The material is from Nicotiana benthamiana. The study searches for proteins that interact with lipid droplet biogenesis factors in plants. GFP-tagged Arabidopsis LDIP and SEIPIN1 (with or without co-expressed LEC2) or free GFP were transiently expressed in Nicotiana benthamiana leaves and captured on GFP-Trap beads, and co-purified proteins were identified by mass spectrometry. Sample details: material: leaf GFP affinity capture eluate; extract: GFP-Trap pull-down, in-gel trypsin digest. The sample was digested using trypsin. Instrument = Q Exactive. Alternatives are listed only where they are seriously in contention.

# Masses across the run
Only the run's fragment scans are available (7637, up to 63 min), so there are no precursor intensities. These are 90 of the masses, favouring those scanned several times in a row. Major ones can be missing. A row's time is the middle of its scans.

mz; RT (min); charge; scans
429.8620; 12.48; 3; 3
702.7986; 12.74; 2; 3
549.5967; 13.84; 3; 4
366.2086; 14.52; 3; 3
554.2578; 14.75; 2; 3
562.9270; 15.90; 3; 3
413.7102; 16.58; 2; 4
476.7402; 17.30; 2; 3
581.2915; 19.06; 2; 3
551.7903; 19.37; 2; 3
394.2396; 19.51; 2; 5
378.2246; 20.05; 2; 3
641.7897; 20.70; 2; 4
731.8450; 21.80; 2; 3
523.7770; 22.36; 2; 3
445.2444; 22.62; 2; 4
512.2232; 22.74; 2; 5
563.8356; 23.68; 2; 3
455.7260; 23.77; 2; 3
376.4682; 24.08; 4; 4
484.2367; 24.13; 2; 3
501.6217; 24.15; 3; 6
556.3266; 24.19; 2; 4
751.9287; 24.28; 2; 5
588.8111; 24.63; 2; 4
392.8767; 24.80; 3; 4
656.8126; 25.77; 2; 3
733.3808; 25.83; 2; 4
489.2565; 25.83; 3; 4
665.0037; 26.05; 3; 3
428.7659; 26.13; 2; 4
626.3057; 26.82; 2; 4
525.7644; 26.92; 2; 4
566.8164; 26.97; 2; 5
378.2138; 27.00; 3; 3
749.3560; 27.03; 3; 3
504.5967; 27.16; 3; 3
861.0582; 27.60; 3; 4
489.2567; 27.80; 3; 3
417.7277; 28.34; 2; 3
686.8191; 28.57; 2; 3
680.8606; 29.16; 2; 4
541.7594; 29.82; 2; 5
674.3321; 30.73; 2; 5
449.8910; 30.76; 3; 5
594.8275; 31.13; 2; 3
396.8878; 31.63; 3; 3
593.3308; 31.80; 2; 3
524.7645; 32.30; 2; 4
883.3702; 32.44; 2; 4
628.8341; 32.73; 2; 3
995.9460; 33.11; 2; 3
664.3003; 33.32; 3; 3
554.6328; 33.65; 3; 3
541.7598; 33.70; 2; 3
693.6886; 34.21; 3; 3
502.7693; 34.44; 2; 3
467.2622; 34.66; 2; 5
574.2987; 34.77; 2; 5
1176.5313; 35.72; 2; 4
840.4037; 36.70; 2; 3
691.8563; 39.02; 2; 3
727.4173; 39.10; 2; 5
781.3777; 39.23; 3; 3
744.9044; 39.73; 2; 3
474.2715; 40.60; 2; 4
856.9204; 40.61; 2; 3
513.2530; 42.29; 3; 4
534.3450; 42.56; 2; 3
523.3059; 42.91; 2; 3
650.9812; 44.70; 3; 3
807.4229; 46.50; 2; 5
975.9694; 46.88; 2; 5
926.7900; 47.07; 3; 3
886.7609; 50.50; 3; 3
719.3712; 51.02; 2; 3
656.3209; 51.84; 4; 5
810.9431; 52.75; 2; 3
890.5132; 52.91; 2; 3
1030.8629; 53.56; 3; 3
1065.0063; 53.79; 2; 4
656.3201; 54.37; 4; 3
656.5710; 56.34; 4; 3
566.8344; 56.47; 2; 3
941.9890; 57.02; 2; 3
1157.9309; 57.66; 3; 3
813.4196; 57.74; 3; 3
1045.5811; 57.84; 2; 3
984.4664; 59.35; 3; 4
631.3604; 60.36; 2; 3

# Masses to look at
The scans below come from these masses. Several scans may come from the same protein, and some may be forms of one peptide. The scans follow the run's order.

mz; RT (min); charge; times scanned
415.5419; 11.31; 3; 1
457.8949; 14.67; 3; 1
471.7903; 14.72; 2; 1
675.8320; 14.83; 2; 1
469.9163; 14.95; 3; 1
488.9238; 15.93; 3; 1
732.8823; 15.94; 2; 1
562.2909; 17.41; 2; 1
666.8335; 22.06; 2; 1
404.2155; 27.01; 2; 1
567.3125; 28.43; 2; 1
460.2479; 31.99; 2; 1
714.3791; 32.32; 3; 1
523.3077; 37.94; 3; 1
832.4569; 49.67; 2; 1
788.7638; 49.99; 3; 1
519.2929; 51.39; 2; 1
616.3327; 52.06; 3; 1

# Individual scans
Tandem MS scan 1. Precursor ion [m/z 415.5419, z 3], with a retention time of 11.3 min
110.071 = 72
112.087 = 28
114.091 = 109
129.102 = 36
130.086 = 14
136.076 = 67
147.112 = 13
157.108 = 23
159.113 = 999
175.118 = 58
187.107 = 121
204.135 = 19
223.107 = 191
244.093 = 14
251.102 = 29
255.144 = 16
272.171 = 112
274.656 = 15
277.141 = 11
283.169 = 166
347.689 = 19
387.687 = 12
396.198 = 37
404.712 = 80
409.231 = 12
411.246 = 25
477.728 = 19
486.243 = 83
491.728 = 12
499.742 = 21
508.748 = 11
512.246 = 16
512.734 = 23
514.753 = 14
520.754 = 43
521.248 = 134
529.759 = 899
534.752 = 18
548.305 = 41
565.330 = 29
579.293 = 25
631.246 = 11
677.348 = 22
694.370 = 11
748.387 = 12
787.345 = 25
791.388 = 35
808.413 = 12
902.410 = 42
Hits: {"SVSYNEHRPR": "99%"}
What each peak is:
a2 159.113
y8 2+ 529.759
internal SY-CO 223.107
y4 2+ 283.169
y8-NH3 2+ 521.248
b2 187.107
y2 272.171
y7 2+ 486.243
y6 2+ 404.712
H immonium 110.071
Y immonium 136.076
y1 175.118
y8-H2O 2+ 520.754
y4-NH3 548.305
y6-NH3 2+ 396.198
y6-NH3 791.388
y4 565.330
internal SY 251.102
R-NH3 immonium 112.087
y9 2+ 579.293
y3-NH3 411.246
y1-H2O 157.108
y5-NH3 677.348
y5 2+ 347.689
y7-NH3 2+ 477.728
y2-NH3 255.144
y4-NH3 2+ 274.656
internal NE 244.093
y6 808.413
y5 694.370

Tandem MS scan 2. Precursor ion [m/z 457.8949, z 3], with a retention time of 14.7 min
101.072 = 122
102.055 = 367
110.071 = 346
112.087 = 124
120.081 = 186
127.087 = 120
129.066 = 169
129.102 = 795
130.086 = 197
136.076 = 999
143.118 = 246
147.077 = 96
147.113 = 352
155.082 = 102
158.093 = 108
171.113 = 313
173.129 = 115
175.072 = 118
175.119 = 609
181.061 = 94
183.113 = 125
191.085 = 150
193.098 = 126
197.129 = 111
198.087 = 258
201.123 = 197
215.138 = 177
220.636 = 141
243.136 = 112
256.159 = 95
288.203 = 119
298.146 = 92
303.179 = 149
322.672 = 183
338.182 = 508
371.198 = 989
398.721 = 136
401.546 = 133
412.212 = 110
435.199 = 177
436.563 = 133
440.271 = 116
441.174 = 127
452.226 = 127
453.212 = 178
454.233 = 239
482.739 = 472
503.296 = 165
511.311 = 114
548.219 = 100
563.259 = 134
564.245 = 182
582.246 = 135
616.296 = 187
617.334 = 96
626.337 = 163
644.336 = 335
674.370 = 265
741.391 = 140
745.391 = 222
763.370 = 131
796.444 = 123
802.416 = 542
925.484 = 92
Hits: {"M(ox)AEVEGLDAHKR": "99%"}
What each peak is:
y1 175.119
E immonium 102.055
H immonium 110.071
y5 626.337
a2 191.085
y7 2+ 398.721
p-CH4SO 3+ 436.563
R-NH3 immonium 112.087
y7 796.444
y3 440.271
y4 511.311
y1-NH3 158.093
b2-CH4SO 155.082
y4 2+ 256.159
y8 925.484

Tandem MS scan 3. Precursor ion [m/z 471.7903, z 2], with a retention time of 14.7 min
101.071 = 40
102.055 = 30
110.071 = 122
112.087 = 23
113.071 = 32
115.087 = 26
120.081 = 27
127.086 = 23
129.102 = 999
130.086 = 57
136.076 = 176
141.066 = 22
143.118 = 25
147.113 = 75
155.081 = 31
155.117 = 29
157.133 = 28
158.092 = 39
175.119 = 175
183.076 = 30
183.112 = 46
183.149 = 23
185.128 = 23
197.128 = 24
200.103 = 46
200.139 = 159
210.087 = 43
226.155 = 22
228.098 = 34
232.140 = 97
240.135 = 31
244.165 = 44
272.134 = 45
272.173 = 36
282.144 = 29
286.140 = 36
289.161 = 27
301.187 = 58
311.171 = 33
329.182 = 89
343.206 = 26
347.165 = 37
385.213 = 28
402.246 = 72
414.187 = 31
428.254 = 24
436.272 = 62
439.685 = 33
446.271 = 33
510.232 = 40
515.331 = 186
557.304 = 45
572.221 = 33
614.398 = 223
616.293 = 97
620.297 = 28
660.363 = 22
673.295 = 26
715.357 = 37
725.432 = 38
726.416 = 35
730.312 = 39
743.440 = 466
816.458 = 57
Hits: {"AKEVIINR": "99%"}
What each peak is:
y6 743.440
y5 614.398
y4 515.331
y1 175.119
b2 200.139
b3 329.182
y3 402.246
y7 2+ 436.272
a3 301.187
b2-NH3 183.112
y2-NH3 272.134
y1-NH3 158.092
y6-H2O 725.432
y6-NH3 726.416
b3-H2O 311.171
E immonium 102.055
y2 289.161
b4 428.254
R-NH3 immonium 112.087

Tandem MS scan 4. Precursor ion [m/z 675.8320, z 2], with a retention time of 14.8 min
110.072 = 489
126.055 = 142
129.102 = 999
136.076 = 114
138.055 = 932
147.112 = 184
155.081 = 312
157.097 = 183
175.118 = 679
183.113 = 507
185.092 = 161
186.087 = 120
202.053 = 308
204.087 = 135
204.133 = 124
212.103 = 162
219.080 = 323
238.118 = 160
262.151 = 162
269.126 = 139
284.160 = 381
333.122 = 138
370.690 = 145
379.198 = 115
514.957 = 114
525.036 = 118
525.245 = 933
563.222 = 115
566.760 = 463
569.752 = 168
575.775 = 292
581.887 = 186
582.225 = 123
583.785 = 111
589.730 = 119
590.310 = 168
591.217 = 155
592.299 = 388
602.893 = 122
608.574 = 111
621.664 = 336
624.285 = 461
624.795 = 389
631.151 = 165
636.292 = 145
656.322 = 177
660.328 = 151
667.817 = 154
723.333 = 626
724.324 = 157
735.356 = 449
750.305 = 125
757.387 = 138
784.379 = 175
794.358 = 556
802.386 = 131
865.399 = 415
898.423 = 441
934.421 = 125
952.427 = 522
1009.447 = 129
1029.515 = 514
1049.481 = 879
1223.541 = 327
Hits: no peptide assigned

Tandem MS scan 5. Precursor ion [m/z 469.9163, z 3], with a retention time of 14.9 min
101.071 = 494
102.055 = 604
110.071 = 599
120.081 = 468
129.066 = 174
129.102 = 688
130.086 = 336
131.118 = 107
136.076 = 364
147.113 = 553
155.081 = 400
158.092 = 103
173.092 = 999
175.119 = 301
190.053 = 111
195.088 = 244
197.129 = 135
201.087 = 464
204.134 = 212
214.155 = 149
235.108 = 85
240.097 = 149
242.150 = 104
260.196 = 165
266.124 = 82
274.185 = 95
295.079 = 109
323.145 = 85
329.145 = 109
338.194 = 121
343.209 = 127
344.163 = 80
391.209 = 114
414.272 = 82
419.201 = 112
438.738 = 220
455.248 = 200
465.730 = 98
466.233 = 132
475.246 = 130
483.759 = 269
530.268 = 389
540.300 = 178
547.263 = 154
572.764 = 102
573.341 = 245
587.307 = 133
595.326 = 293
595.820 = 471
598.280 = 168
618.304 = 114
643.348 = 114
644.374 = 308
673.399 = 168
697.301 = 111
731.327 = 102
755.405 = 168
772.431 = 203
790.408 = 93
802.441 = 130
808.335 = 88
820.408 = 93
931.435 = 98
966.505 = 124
Hits: {"AEQLGHQAGQQIK": "99%"}
What each peak is:
a2 173.092
y1-H2O 129.102
E immonium 102.055
H immonium 110.071
y1 147.113
Q immonium 101.071
y11-NH3 2+ 595.820
b2 201.087
y1-NH3 130.086
y6 644.374
y9 2+ 483.759
y5 573.341
y7 772.431
y8 2+ 455.248
y10 2+ 540.300
y7-NH3 755.405
y2 260.196
y9-NH3 2+ 475.246
y9 966.505
b6-H2O 618.304
b3 329.145
internal GHQ 323.145

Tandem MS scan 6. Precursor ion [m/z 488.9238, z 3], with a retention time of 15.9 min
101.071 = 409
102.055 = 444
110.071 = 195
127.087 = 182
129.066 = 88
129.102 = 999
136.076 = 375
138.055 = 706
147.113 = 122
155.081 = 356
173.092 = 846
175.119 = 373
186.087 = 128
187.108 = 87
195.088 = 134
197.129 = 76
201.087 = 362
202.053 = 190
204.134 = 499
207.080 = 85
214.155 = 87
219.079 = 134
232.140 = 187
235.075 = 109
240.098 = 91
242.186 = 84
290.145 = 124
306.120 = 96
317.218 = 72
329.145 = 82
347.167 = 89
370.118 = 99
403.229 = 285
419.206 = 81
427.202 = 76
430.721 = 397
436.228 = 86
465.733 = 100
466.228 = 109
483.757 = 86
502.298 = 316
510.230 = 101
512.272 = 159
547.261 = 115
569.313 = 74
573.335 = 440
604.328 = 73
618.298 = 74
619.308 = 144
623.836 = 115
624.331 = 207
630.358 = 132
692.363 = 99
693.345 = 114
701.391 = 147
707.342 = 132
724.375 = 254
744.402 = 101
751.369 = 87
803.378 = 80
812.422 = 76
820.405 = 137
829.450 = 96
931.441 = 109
Compared with scan 5, the neutral mass is about 57.02 Da heavier. Recurring here: that scan's b2 and b3. Moved by the same mass: that scan's y1 to 204.134 (y2 here), y2 to 317.218 (y3 here), y5 to 630.358 (y6 here), y6 to 701.391 (y7 here), y7 to 829.450 (y8 here).
Hits: {"AEQLGHQAGQQIKG": "99%"}
What each peak is:
a2 173.092
y2 204.134
E immonium 102.055
y5 573.335
Q immonium 101.071
b2 201.087
y12-NH3 2+ 624.331
H immonium 110.071
y10 2+ 512.272
y7 701.391
y6 630.358
y8 829.450
y2-NH3 187.108
y9 2+ 483.757
internal QLGH 436.228
b3 329.145
y8-NH3 812.422
b6-H2O 618.298
y3 317.218

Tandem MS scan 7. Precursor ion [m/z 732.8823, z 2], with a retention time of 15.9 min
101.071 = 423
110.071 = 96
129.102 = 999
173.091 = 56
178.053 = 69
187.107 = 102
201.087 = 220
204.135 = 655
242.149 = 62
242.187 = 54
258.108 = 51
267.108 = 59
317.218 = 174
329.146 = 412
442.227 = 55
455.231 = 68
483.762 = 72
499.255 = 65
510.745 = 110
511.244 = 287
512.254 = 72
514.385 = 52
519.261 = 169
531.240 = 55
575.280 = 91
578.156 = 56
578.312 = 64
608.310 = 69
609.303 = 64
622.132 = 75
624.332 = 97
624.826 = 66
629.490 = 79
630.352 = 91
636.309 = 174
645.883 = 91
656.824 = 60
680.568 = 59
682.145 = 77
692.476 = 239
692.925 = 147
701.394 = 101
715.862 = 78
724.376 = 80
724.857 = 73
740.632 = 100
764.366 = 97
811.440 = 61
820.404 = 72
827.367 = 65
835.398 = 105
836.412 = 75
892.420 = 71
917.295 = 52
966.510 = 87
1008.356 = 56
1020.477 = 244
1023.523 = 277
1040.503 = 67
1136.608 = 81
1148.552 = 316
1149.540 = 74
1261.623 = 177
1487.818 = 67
The same neutral mass as scan 6, at another charge and at about the same time. Shared peaks include scan 6's b2, b3, y2, y3, y6, y7 and y9 2+.
Hits: {"AEQLGHQAGQQIKG": "99%"}
What each peak is:
y2 204.135
Q immonium 101.071
b3 329.146
b11 1148.552
y10 1023.523
b10 1020.477
b2 201.087
b12 1261.623
y3 317.218
b6 636.309
b10 2+ 510.745
b8 835.398
y2-NH3 187.107
y7 701.394
y12-NH3 2+ 624.332
b7 764.366
H immonium 110.071
y6 630.352
y9 966.510
y11 1136.608
p-NH3 2+ 724.376
y9 2+ 483.762
b9 892.420
a6 608.310
b5 499.255
internal QL 242.149
a2 173.091
b4 442.227
internal IK 242.187
internal EQ 258.108

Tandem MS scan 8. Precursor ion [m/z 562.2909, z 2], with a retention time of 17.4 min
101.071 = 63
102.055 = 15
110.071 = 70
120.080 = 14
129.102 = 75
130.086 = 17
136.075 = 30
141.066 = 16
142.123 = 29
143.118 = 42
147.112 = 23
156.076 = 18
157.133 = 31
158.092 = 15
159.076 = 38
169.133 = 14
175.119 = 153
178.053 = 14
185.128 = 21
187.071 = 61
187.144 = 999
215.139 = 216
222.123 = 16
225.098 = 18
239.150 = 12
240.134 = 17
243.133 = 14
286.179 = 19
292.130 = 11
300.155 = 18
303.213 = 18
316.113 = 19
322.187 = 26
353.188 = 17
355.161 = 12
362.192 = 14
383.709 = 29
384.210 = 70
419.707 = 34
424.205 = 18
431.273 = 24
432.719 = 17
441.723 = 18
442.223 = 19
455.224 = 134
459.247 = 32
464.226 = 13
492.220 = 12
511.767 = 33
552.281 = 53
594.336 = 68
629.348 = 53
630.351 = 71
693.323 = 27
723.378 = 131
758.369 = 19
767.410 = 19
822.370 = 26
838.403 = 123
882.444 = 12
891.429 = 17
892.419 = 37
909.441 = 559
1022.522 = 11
Hits: {"TIADEYQKR": "99%"}
What each peak is:
a2 187.144
y7 909.441
b2 215.139
y1 175.119
y7 2+ 455.224
y5 723.378
y6 838.403
y4 594.336
Q immonium 101.071
internal AD 187.071
internal AD-CO 159.076
y7-NH3 892.419
y6 2+ 419.707
y8 2+ 511.767
internal IA-CO 157.133
Y immonium 136.075
y3 431.273
internal IA 185.128
internal ADE 316.113
b3 286.179
internal IAD 300.155
y2 303.213
y5-H2O 2+ 353.188
y7-H2O 891.429
E immonium 102.055
y1-NH3 158.092
y5 2+ 362.192
y8 1022.522
internal YQ 292.130

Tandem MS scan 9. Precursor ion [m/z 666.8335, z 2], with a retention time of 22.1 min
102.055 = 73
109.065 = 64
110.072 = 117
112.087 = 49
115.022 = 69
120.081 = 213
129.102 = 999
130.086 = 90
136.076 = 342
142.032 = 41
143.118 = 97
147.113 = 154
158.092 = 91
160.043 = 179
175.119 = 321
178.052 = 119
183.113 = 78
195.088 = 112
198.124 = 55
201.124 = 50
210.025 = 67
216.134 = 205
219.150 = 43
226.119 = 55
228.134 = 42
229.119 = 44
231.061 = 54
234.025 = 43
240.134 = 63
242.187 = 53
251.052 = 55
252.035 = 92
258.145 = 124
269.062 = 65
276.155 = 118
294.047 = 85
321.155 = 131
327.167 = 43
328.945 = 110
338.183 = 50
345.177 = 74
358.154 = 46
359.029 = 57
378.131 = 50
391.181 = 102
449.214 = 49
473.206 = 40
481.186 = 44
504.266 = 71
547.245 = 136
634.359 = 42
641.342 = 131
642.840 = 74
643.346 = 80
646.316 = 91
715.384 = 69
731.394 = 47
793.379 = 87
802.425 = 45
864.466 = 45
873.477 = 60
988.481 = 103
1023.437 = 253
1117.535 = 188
Hits: {"SKEDAANLIDEK": "99%"}
What each peak is:
y1-H2O 129.102
b2 216.134
y10 1117.535
y1 147.113
y2-H2O 258.145
y2 276.155
y3 391.181
y1-NH3 130.086
b3 345.177
E immonium 102.055
y4 504.266
b2-H2O 198.124
y6 731.394
y7 802.425
b3-H2O 327.167

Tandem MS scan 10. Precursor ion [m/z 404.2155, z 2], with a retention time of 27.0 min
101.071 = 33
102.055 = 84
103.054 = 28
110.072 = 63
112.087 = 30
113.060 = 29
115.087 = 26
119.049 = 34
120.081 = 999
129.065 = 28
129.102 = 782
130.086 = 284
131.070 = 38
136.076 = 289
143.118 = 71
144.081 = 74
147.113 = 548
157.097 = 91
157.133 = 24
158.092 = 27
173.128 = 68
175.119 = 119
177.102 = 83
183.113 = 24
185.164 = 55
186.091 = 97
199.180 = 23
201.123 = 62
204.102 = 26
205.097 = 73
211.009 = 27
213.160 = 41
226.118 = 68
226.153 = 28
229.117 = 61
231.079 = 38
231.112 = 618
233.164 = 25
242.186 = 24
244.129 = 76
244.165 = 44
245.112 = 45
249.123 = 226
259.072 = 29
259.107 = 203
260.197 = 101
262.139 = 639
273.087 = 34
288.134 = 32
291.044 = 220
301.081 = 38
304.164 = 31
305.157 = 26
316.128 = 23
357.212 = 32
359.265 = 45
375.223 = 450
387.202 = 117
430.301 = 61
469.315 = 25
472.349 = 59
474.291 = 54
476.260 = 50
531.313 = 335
Hits: {"EFGVIDK": "99%"}
What each peak is:
F immonium 120.081
y1-H2O 129.102
y2 262.139
y1 147.113
y3 375.223
y5 531.313
y1-NH3 130.086
a2 249.123
b2-H2O 259.107
internal GV 157.097
a1 102.055
internal FG-CO 177.102
y2-H2O 244.129
internal FG 205.097
internal ID-CO 201.123
internal ID 229.117
internal VI-CO 185.164
y4 474.291
y2-NH3 245.112
internal VI 213.160
y3-H2O 357.212
internal FGV 304.164
b3-H2O 316.128

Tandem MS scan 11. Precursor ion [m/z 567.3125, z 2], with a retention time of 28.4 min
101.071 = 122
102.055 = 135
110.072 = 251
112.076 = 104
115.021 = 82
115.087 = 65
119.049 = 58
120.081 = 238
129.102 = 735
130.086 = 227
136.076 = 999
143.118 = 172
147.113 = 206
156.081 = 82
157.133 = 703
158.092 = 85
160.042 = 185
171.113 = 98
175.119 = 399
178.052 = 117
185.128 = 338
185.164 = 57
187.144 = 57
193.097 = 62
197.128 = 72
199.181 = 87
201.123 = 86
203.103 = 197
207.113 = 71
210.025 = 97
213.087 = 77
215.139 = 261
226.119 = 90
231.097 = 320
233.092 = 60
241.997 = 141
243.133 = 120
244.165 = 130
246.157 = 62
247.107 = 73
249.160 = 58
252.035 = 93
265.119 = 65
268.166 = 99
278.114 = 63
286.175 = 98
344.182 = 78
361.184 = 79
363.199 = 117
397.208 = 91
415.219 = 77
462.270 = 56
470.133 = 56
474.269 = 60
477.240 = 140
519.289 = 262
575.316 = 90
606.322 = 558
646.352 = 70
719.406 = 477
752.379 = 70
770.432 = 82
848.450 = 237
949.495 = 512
Hits: {"AITELSGVTSR": "99%"}
What each peak is:
a2 157.133
y6 606.322
y9 949.495
y7 719.406
y1 175.119
b2 185.128
y5 519.289
y8 848.450
E immonium 102.055
y3 363.199
b3-H2O 268.166
b3 286.175
b4-H2O 397.208
y1-NH3 158.092
internal ITE 344.182
b4 415.219
y4 462.270

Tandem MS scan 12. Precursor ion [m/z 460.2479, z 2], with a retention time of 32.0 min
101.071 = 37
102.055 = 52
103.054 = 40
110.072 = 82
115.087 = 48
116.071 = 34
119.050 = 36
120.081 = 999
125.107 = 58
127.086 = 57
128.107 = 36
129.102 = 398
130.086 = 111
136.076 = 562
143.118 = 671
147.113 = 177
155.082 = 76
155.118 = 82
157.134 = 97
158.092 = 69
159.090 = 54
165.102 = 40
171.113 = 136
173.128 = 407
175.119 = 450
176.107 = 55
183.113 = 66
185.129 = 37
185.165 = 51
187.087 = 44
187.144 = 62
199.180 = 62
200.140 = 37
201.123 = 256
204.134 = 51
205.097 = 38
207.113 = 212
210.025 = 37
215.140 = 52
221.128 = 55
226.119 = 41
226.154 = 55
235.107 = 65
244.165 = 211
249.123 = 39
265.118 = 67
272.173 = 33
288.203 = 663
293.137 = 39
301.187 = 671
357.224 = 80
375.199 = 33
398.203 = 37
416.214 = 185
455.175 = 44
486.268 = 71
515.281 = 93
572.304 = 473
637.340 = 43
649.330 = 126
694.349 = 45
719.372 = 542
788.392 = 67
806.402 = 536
Hits: {"LSFGVDGPK": "99%"}
What each peak is:
F immonium 120.081
y3 301.187
y7 719.372
y8 806.402
y6 572.304
a2 173.128
y1-H2O 129.102
b2 201.123
internal SF-CO 207.113
y2 244.165
y4 416.214
y1 147.113
y1-NH3 130.086
y5 515.281
internal GP 155.082
b5-H2O 486.268
y8-H2O 788.392
b2-H2O 183.113
internal SF 235.107
internal GP-CO 127.086
y2-H2O 226.154
internal FG 205.097
y4-H2O 398.203

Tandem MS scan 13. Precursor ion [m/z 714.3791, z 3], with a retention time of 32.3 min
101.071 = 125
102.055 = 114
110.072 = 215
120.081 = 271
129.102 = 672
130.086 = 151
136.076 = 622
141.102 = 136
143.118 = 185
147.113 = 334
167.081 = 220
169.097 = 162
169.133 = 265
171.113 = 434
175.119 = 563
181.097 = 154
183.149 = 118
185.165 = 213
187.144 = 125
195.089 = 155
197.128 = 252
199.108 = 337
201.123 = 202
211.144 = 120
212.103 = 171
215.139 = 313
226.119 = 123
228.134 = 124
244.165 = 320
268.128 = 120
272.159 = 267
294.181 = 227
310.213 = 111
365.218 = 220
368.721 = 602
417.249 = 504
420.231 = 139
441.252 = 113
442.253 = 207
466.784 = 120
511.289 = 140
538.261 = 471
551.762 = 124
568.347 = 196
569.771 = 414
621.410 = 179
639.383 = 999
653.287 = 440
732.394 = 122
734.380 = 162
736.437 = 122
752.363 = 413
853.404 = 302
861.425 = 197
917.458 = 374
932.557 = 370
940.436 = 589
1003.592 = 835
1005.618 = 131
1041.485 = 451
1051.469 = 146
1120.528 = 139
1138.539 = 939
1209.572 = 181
Hits: {"KPTGLAAPPVAPTSTVDAYER": "99%"}
What each peak is:
b7 639.383
y10 1138.539
b11 1003.592
Y immonium 136.076
b8 2+ 368.721
y8 940.436
y1 175.119
b9 2+ 417.249
y4 538.261
y9 1041.485
y5 653.287
internal GL 171.113
y10 2+ 569.771
y6 752.363
b10 932.557
internal PT 199.108
y7 853.404
internal TGL 272.159
internal PV-CO 169.133
internal PV 197.128
internal PPV 294.181
internal APPV 365.218
internal TV 201.123
b6 568.347
internal GL-CO 143.118
y11 1209.572
internal AP 169.097
internal PT-H2O 181.097
internal PTGLAA 511.289
y10-H2O 1120.528
internal AP-CO 141.102
b8 736.437
b10 2+ 466.784
E immonium 102.055

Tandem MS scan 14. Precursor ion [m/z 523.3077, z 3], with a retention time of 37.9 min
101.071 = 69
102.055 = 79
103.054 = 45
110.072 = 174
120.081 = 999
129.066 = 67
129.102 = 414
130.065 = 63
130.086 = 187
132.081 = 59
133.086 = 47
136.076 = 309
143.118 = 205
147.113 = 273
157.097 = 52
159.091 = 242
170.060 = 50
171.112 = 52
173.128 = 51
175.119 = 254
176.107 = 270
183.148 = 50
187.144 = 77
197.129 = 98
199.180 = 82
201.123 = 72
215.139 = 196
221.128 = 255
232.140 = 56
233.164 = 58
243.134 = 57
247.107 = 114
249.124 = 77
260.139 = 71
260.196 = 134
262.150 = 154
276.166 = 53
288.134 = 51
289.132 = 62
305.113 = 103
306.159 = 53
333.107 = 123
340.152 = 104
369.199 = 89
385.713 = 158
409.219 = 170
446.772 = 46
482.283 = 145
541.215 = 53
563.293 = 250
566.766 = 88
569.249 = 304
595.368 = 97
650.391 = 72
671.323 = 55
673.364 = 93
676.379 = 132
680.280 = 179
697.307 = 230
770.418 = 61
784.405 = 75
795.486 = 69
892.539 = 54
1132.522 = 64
Hits: {"RPPPDLPSLLLHGR": "99%"}
What each peak is:
y1 175.119
b5 563.293
H immonium 110.072
y4 482.283
b6 676.379
y5 595.368
y3 369.199
y7 795.486
y2 232.140
y8 892.539
y8 2+ 446.772

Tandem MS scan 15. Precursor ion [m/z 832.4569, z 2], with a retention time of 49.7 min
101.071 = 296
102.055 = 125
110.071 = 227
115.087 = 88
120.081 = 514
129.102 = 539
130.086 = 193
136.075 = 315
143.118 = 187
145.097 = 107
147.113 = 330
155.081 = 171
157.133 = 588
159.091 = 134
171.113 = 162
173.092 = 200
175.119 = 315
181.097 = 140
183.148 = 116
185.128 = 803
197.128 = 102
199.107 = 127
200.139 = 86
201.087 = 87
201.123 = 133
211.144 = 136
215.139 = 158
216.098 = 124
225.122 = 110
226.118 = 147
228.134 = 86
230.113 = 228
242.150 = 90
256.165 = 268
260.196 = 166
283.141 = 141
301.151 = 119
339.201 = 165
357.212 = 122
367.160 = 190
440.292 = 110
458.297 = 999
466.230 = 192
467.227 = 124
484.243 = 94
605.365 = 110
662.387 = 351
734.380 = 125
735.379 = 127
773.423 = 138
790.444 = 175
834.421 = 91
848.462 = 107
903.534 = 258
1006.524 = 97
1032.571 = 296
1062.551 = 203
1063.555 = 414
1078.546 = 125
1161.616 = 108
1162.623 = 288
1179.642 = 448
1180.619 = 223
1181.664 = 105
Hits: {"ALATQFELQGFPTIK": "99%"}
What each peak is:
y4 458.297
b2 185.128
a2 157.133
y1-H2O 129.102
F immonium 120.081
y10 1179.642
y6 662.387
y1 147.113
y9 1032.571
Q immonium 101.071
y10-NH3 1162.623
b3 256.165
y8 903.534
internal TQ 230.113
internal AT 173.092
y1-NH3 130.086
y7 790.444
internal AT-H2O 155.081
y2 260.196
b4-H2O 339.201
internal PT-CO 171.113
internal TI 215.139
internal ATQ-H2O 283.141
internal PT-H2O 181.097
y7-NH3 773.423
internal PT 199.107
E immonium 102.055
b4 357.212
internal ATQ 301.151
y5 605.365
internal AT-CO 145.097
internal TI-H2O 197.128
internal LQ 242.150

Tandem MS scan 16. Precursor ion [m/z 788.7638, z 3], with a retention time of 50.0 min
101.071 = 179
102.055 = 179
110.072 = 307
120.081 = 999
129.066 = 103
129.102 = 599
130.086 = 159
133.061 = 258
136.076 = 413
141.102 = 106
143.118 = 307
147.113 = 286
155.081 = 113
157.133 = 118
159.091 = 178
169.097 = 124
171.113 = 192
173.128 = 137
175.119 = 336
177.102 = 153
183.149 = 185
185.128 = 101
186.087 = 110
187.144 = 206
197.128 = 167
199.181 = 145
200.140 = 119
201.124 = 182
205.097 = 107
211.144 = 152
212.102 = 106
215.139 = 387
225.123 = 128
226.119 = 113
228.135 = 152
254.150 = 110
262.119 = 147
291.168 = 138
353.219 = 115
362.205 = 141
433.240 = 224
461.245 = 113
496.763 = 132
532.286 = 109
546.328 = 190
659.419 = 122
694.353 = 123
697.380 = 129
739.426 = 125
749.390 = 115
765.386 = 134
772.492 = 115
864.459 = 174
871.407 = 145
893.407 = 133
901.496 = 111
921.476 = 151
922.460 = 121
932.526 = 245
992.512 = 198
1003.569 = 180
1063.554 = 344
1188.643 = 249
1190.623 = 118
Hits: {"NEIHTVAVGAAIGQAC(cam)LLLAAGSK": "99%"}
What each peak is:
y1-H2O 129.102
b11 1063.554
H immonium 110.072
y1 147.113
y12 1188.643
y9 932.526
y5 433.240
b10 992.512
y6 546.328
y10 1003.569
Q immonium 101.071
E immonium 102.055
b8 864.459
y1-NH3 130.086
internal AVG 228.135
b9 921.476
y4 362.205
y3 291.168
b7 765.386
b10 2+ 496.763
b6 694.353
y7 659.419
y8 772.492
b9 2+ 461.245
b11 2+ 532.286

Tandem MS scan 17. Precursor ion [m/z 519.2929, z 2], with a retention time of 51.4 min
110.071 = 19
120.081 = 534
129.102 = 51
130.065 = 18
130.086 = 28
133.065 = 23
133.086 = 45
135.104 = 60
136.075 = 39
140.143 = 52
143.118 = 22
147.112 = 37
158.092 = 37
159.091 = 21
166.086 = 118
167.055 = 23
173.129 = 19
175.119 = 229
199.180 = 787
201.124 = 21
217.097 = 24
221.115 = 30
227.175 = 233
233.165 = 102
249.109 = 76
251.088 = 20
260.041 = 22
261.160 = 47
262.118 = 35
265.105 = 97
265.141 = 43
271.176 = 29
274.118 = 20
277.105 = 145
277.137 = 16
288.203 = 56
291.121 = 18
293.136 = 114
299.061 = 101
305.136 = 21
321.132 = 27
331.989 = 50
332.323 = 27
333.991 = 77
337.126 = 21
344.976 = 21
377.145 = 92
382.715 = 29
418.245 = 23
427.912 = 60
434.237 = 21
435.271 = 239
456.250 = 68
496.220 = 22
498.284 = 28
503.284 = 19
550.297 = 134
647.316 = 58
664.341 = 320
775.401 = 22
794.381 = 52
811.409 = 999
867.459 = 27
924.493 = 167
Hits: {"LLFNDFLR": "99%"}
What each peak is:
y6 811.409
a2 199.180
F immonium 120.081
y5 664.341
y3 435.271
b2 227.175
y1 175.119
y7 924.493
y4 550.297
internal LF-CO 233.165
internal FND 377.145
y5-NH3 647.316
y2 288.203
y6-NH3 794.381
internal LF 261.160
y1-NH3 158.092
internal FN 262.118
y2-NH3 271.176
y3-NH3 418.245

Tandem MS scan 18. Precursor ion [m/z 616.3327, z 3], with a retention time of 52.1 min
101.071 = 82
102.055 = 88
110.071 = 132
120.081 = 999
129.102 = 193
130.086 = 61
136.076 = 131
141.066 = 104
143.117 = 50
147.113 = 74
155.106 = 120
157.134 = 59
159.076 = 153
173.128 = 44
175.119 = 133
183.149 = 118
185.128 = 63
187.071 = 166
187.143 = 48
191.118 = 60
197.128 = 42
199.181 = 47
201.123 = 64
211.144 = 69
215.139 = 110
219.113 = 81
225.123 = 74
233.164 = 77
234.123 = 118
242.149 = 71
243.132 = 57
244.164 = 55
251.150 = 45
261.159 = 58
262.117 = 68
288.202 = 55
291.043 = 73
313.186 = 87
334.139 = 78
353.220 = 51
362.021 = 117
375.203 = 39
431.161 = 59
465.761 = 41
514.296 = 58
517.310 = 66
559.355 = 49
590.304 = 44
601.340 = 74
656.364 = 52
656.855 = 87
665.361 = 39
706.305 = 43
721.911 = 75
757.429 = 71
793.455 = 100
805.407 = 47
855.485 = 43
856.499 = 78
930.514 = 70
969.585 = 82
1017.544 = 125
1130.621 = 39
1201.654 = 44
Hits: {"GEFALQALSHSFTVLAR": "99%"}
What each peak is:
F immonium 120.081
b2 187.071
a2 159.076
y1 175.119
H immonium 110.071
y9 1017.544
y7 793.455
E immonium 102.055
y12-NH3 2+ 656.855
internal ALQ 313.186
Q immonium 101.071
internal FA 219.113
b3 334.139
y13 2+ 721.911
y11 2+ 601.340
internal LQ 242.149
y14 2+ 757.429
y8 930.514
internal LS 201.123
internal AL 185.128
internal FA-CO 191.118
internal AL-CO 157.134
y12-H2O 2+ 656.364
y5 559.355
internal LS-CO 173.128
y8 2+ 465.761
y12 2+ 665.361
y10 1130.621

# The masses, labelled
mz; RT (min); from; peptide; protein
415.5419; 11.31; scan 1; SVSYNEHRPR; ATP-dependent Clp protease proteolytic subunit (A0A1U7X7K8)
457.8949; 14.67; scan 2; M(ox)AEVEGLDAHKR; Histidinol dehydrogenase, chloroplastic (A0A1U7YJD5)
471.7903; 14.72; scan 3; AKEVIINR; ATP-dependent Clp protease proteolytic subunit (A0A1U7X7K8)
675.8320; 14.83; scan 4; not assigned; -
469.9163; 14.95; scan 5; AEQLGHQAGQQIK; Oleosin (A0A1U7VU35)
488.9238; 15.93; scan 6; AEQLGHQAGQQIKG; Oleosin (A0A1U7VU35)
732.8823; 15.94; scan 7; AEQLGHQAGQQIKG; Oleosin (A0A1U7VU35)
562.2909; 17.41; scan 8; TIADEYQKR; Annexin (A0A1U7XCG9)
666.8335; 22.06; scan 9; SKEDAANLIDEK; PDI2
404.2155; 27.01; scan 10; EFGVIDK; ATP-dependent Clp protease proteolytic subunit (A0A1U7X7K8)
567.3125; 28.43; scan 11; AITELSGVTSR; Coatomer subunit gamma (A0A1U7YPW1)
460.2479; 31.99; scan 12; LSFGVDGPK; Coatomer subunit gamma (A0A1U7YPW1)
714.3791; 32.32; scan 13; KPTGLAAPPVAPTSTVDAYER; Coatomer subunit gamma (A0A1U7YPW1)
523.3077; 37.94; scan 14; RPPPDLPSLLLHGR; ATP-dependent Clp protease proteolytic subunit (A0A1U7X7K8)
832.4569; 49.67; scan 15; ALATQFELQGFPTIK; PDI2
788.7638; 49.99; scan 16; NEIHTVAVGAAIGQAC(cam)LLLAAGSK; ATP-dependent Clp protease proteolytic subunit (A0A1U7X7K8)
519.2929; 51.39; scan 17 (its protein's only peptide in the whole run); LLFNDFLR; Hydroxymethylglutaryl-CoA synthase (A0A1U7YW78) (rests on one peptide)
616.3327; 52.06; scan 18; GEFALQALSHSFTVLAR; Histidinol dehydrogenase, chloroplastic (A0A1U7YJD5)

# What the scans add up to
- Scans 1, 3, 10, 14 and 16: 5 peptides of ATP-dependent Clp protease proteolytic subunit (LOC104231207, A0A1U7X7K8, Nicotiana sylvestris). These scans cover residues 99-122, 189-212, 245-252 and 287-293 of its 324 residues.
- Scans 2 and 18: 2 peptides of Histidinol dehydrogenase, chloroplastic (LOC104249467, A0A1U7YJD5, Nicotiana sylvestris). These scans cover residues 341-357 and 456-467 of its 485 residues.
- Scans 5, 6 and 7: 2 peptides of Oleosin (LOC104221931, A0A1U7VU35, Nicotiana sylvestris). These scans cover residues 121-134 of its 134 residues.
- Scans 9 and 15: 2 peptides of Protein disulfide-isomerase (PDI2, A0A9E7VCB0, Nicotiana benthamiana). These scans cover residues 96-110 and 148-159 of its 496 residues.
- Scans 11, 12 and 13: 3 peptides of Coatomer subunit gamma (LOC104246704, A0A1U7YPW1, Nicotiana sylvestris). These scans cover residues 277-287, 604-624 and 852-860 of its 886 residues.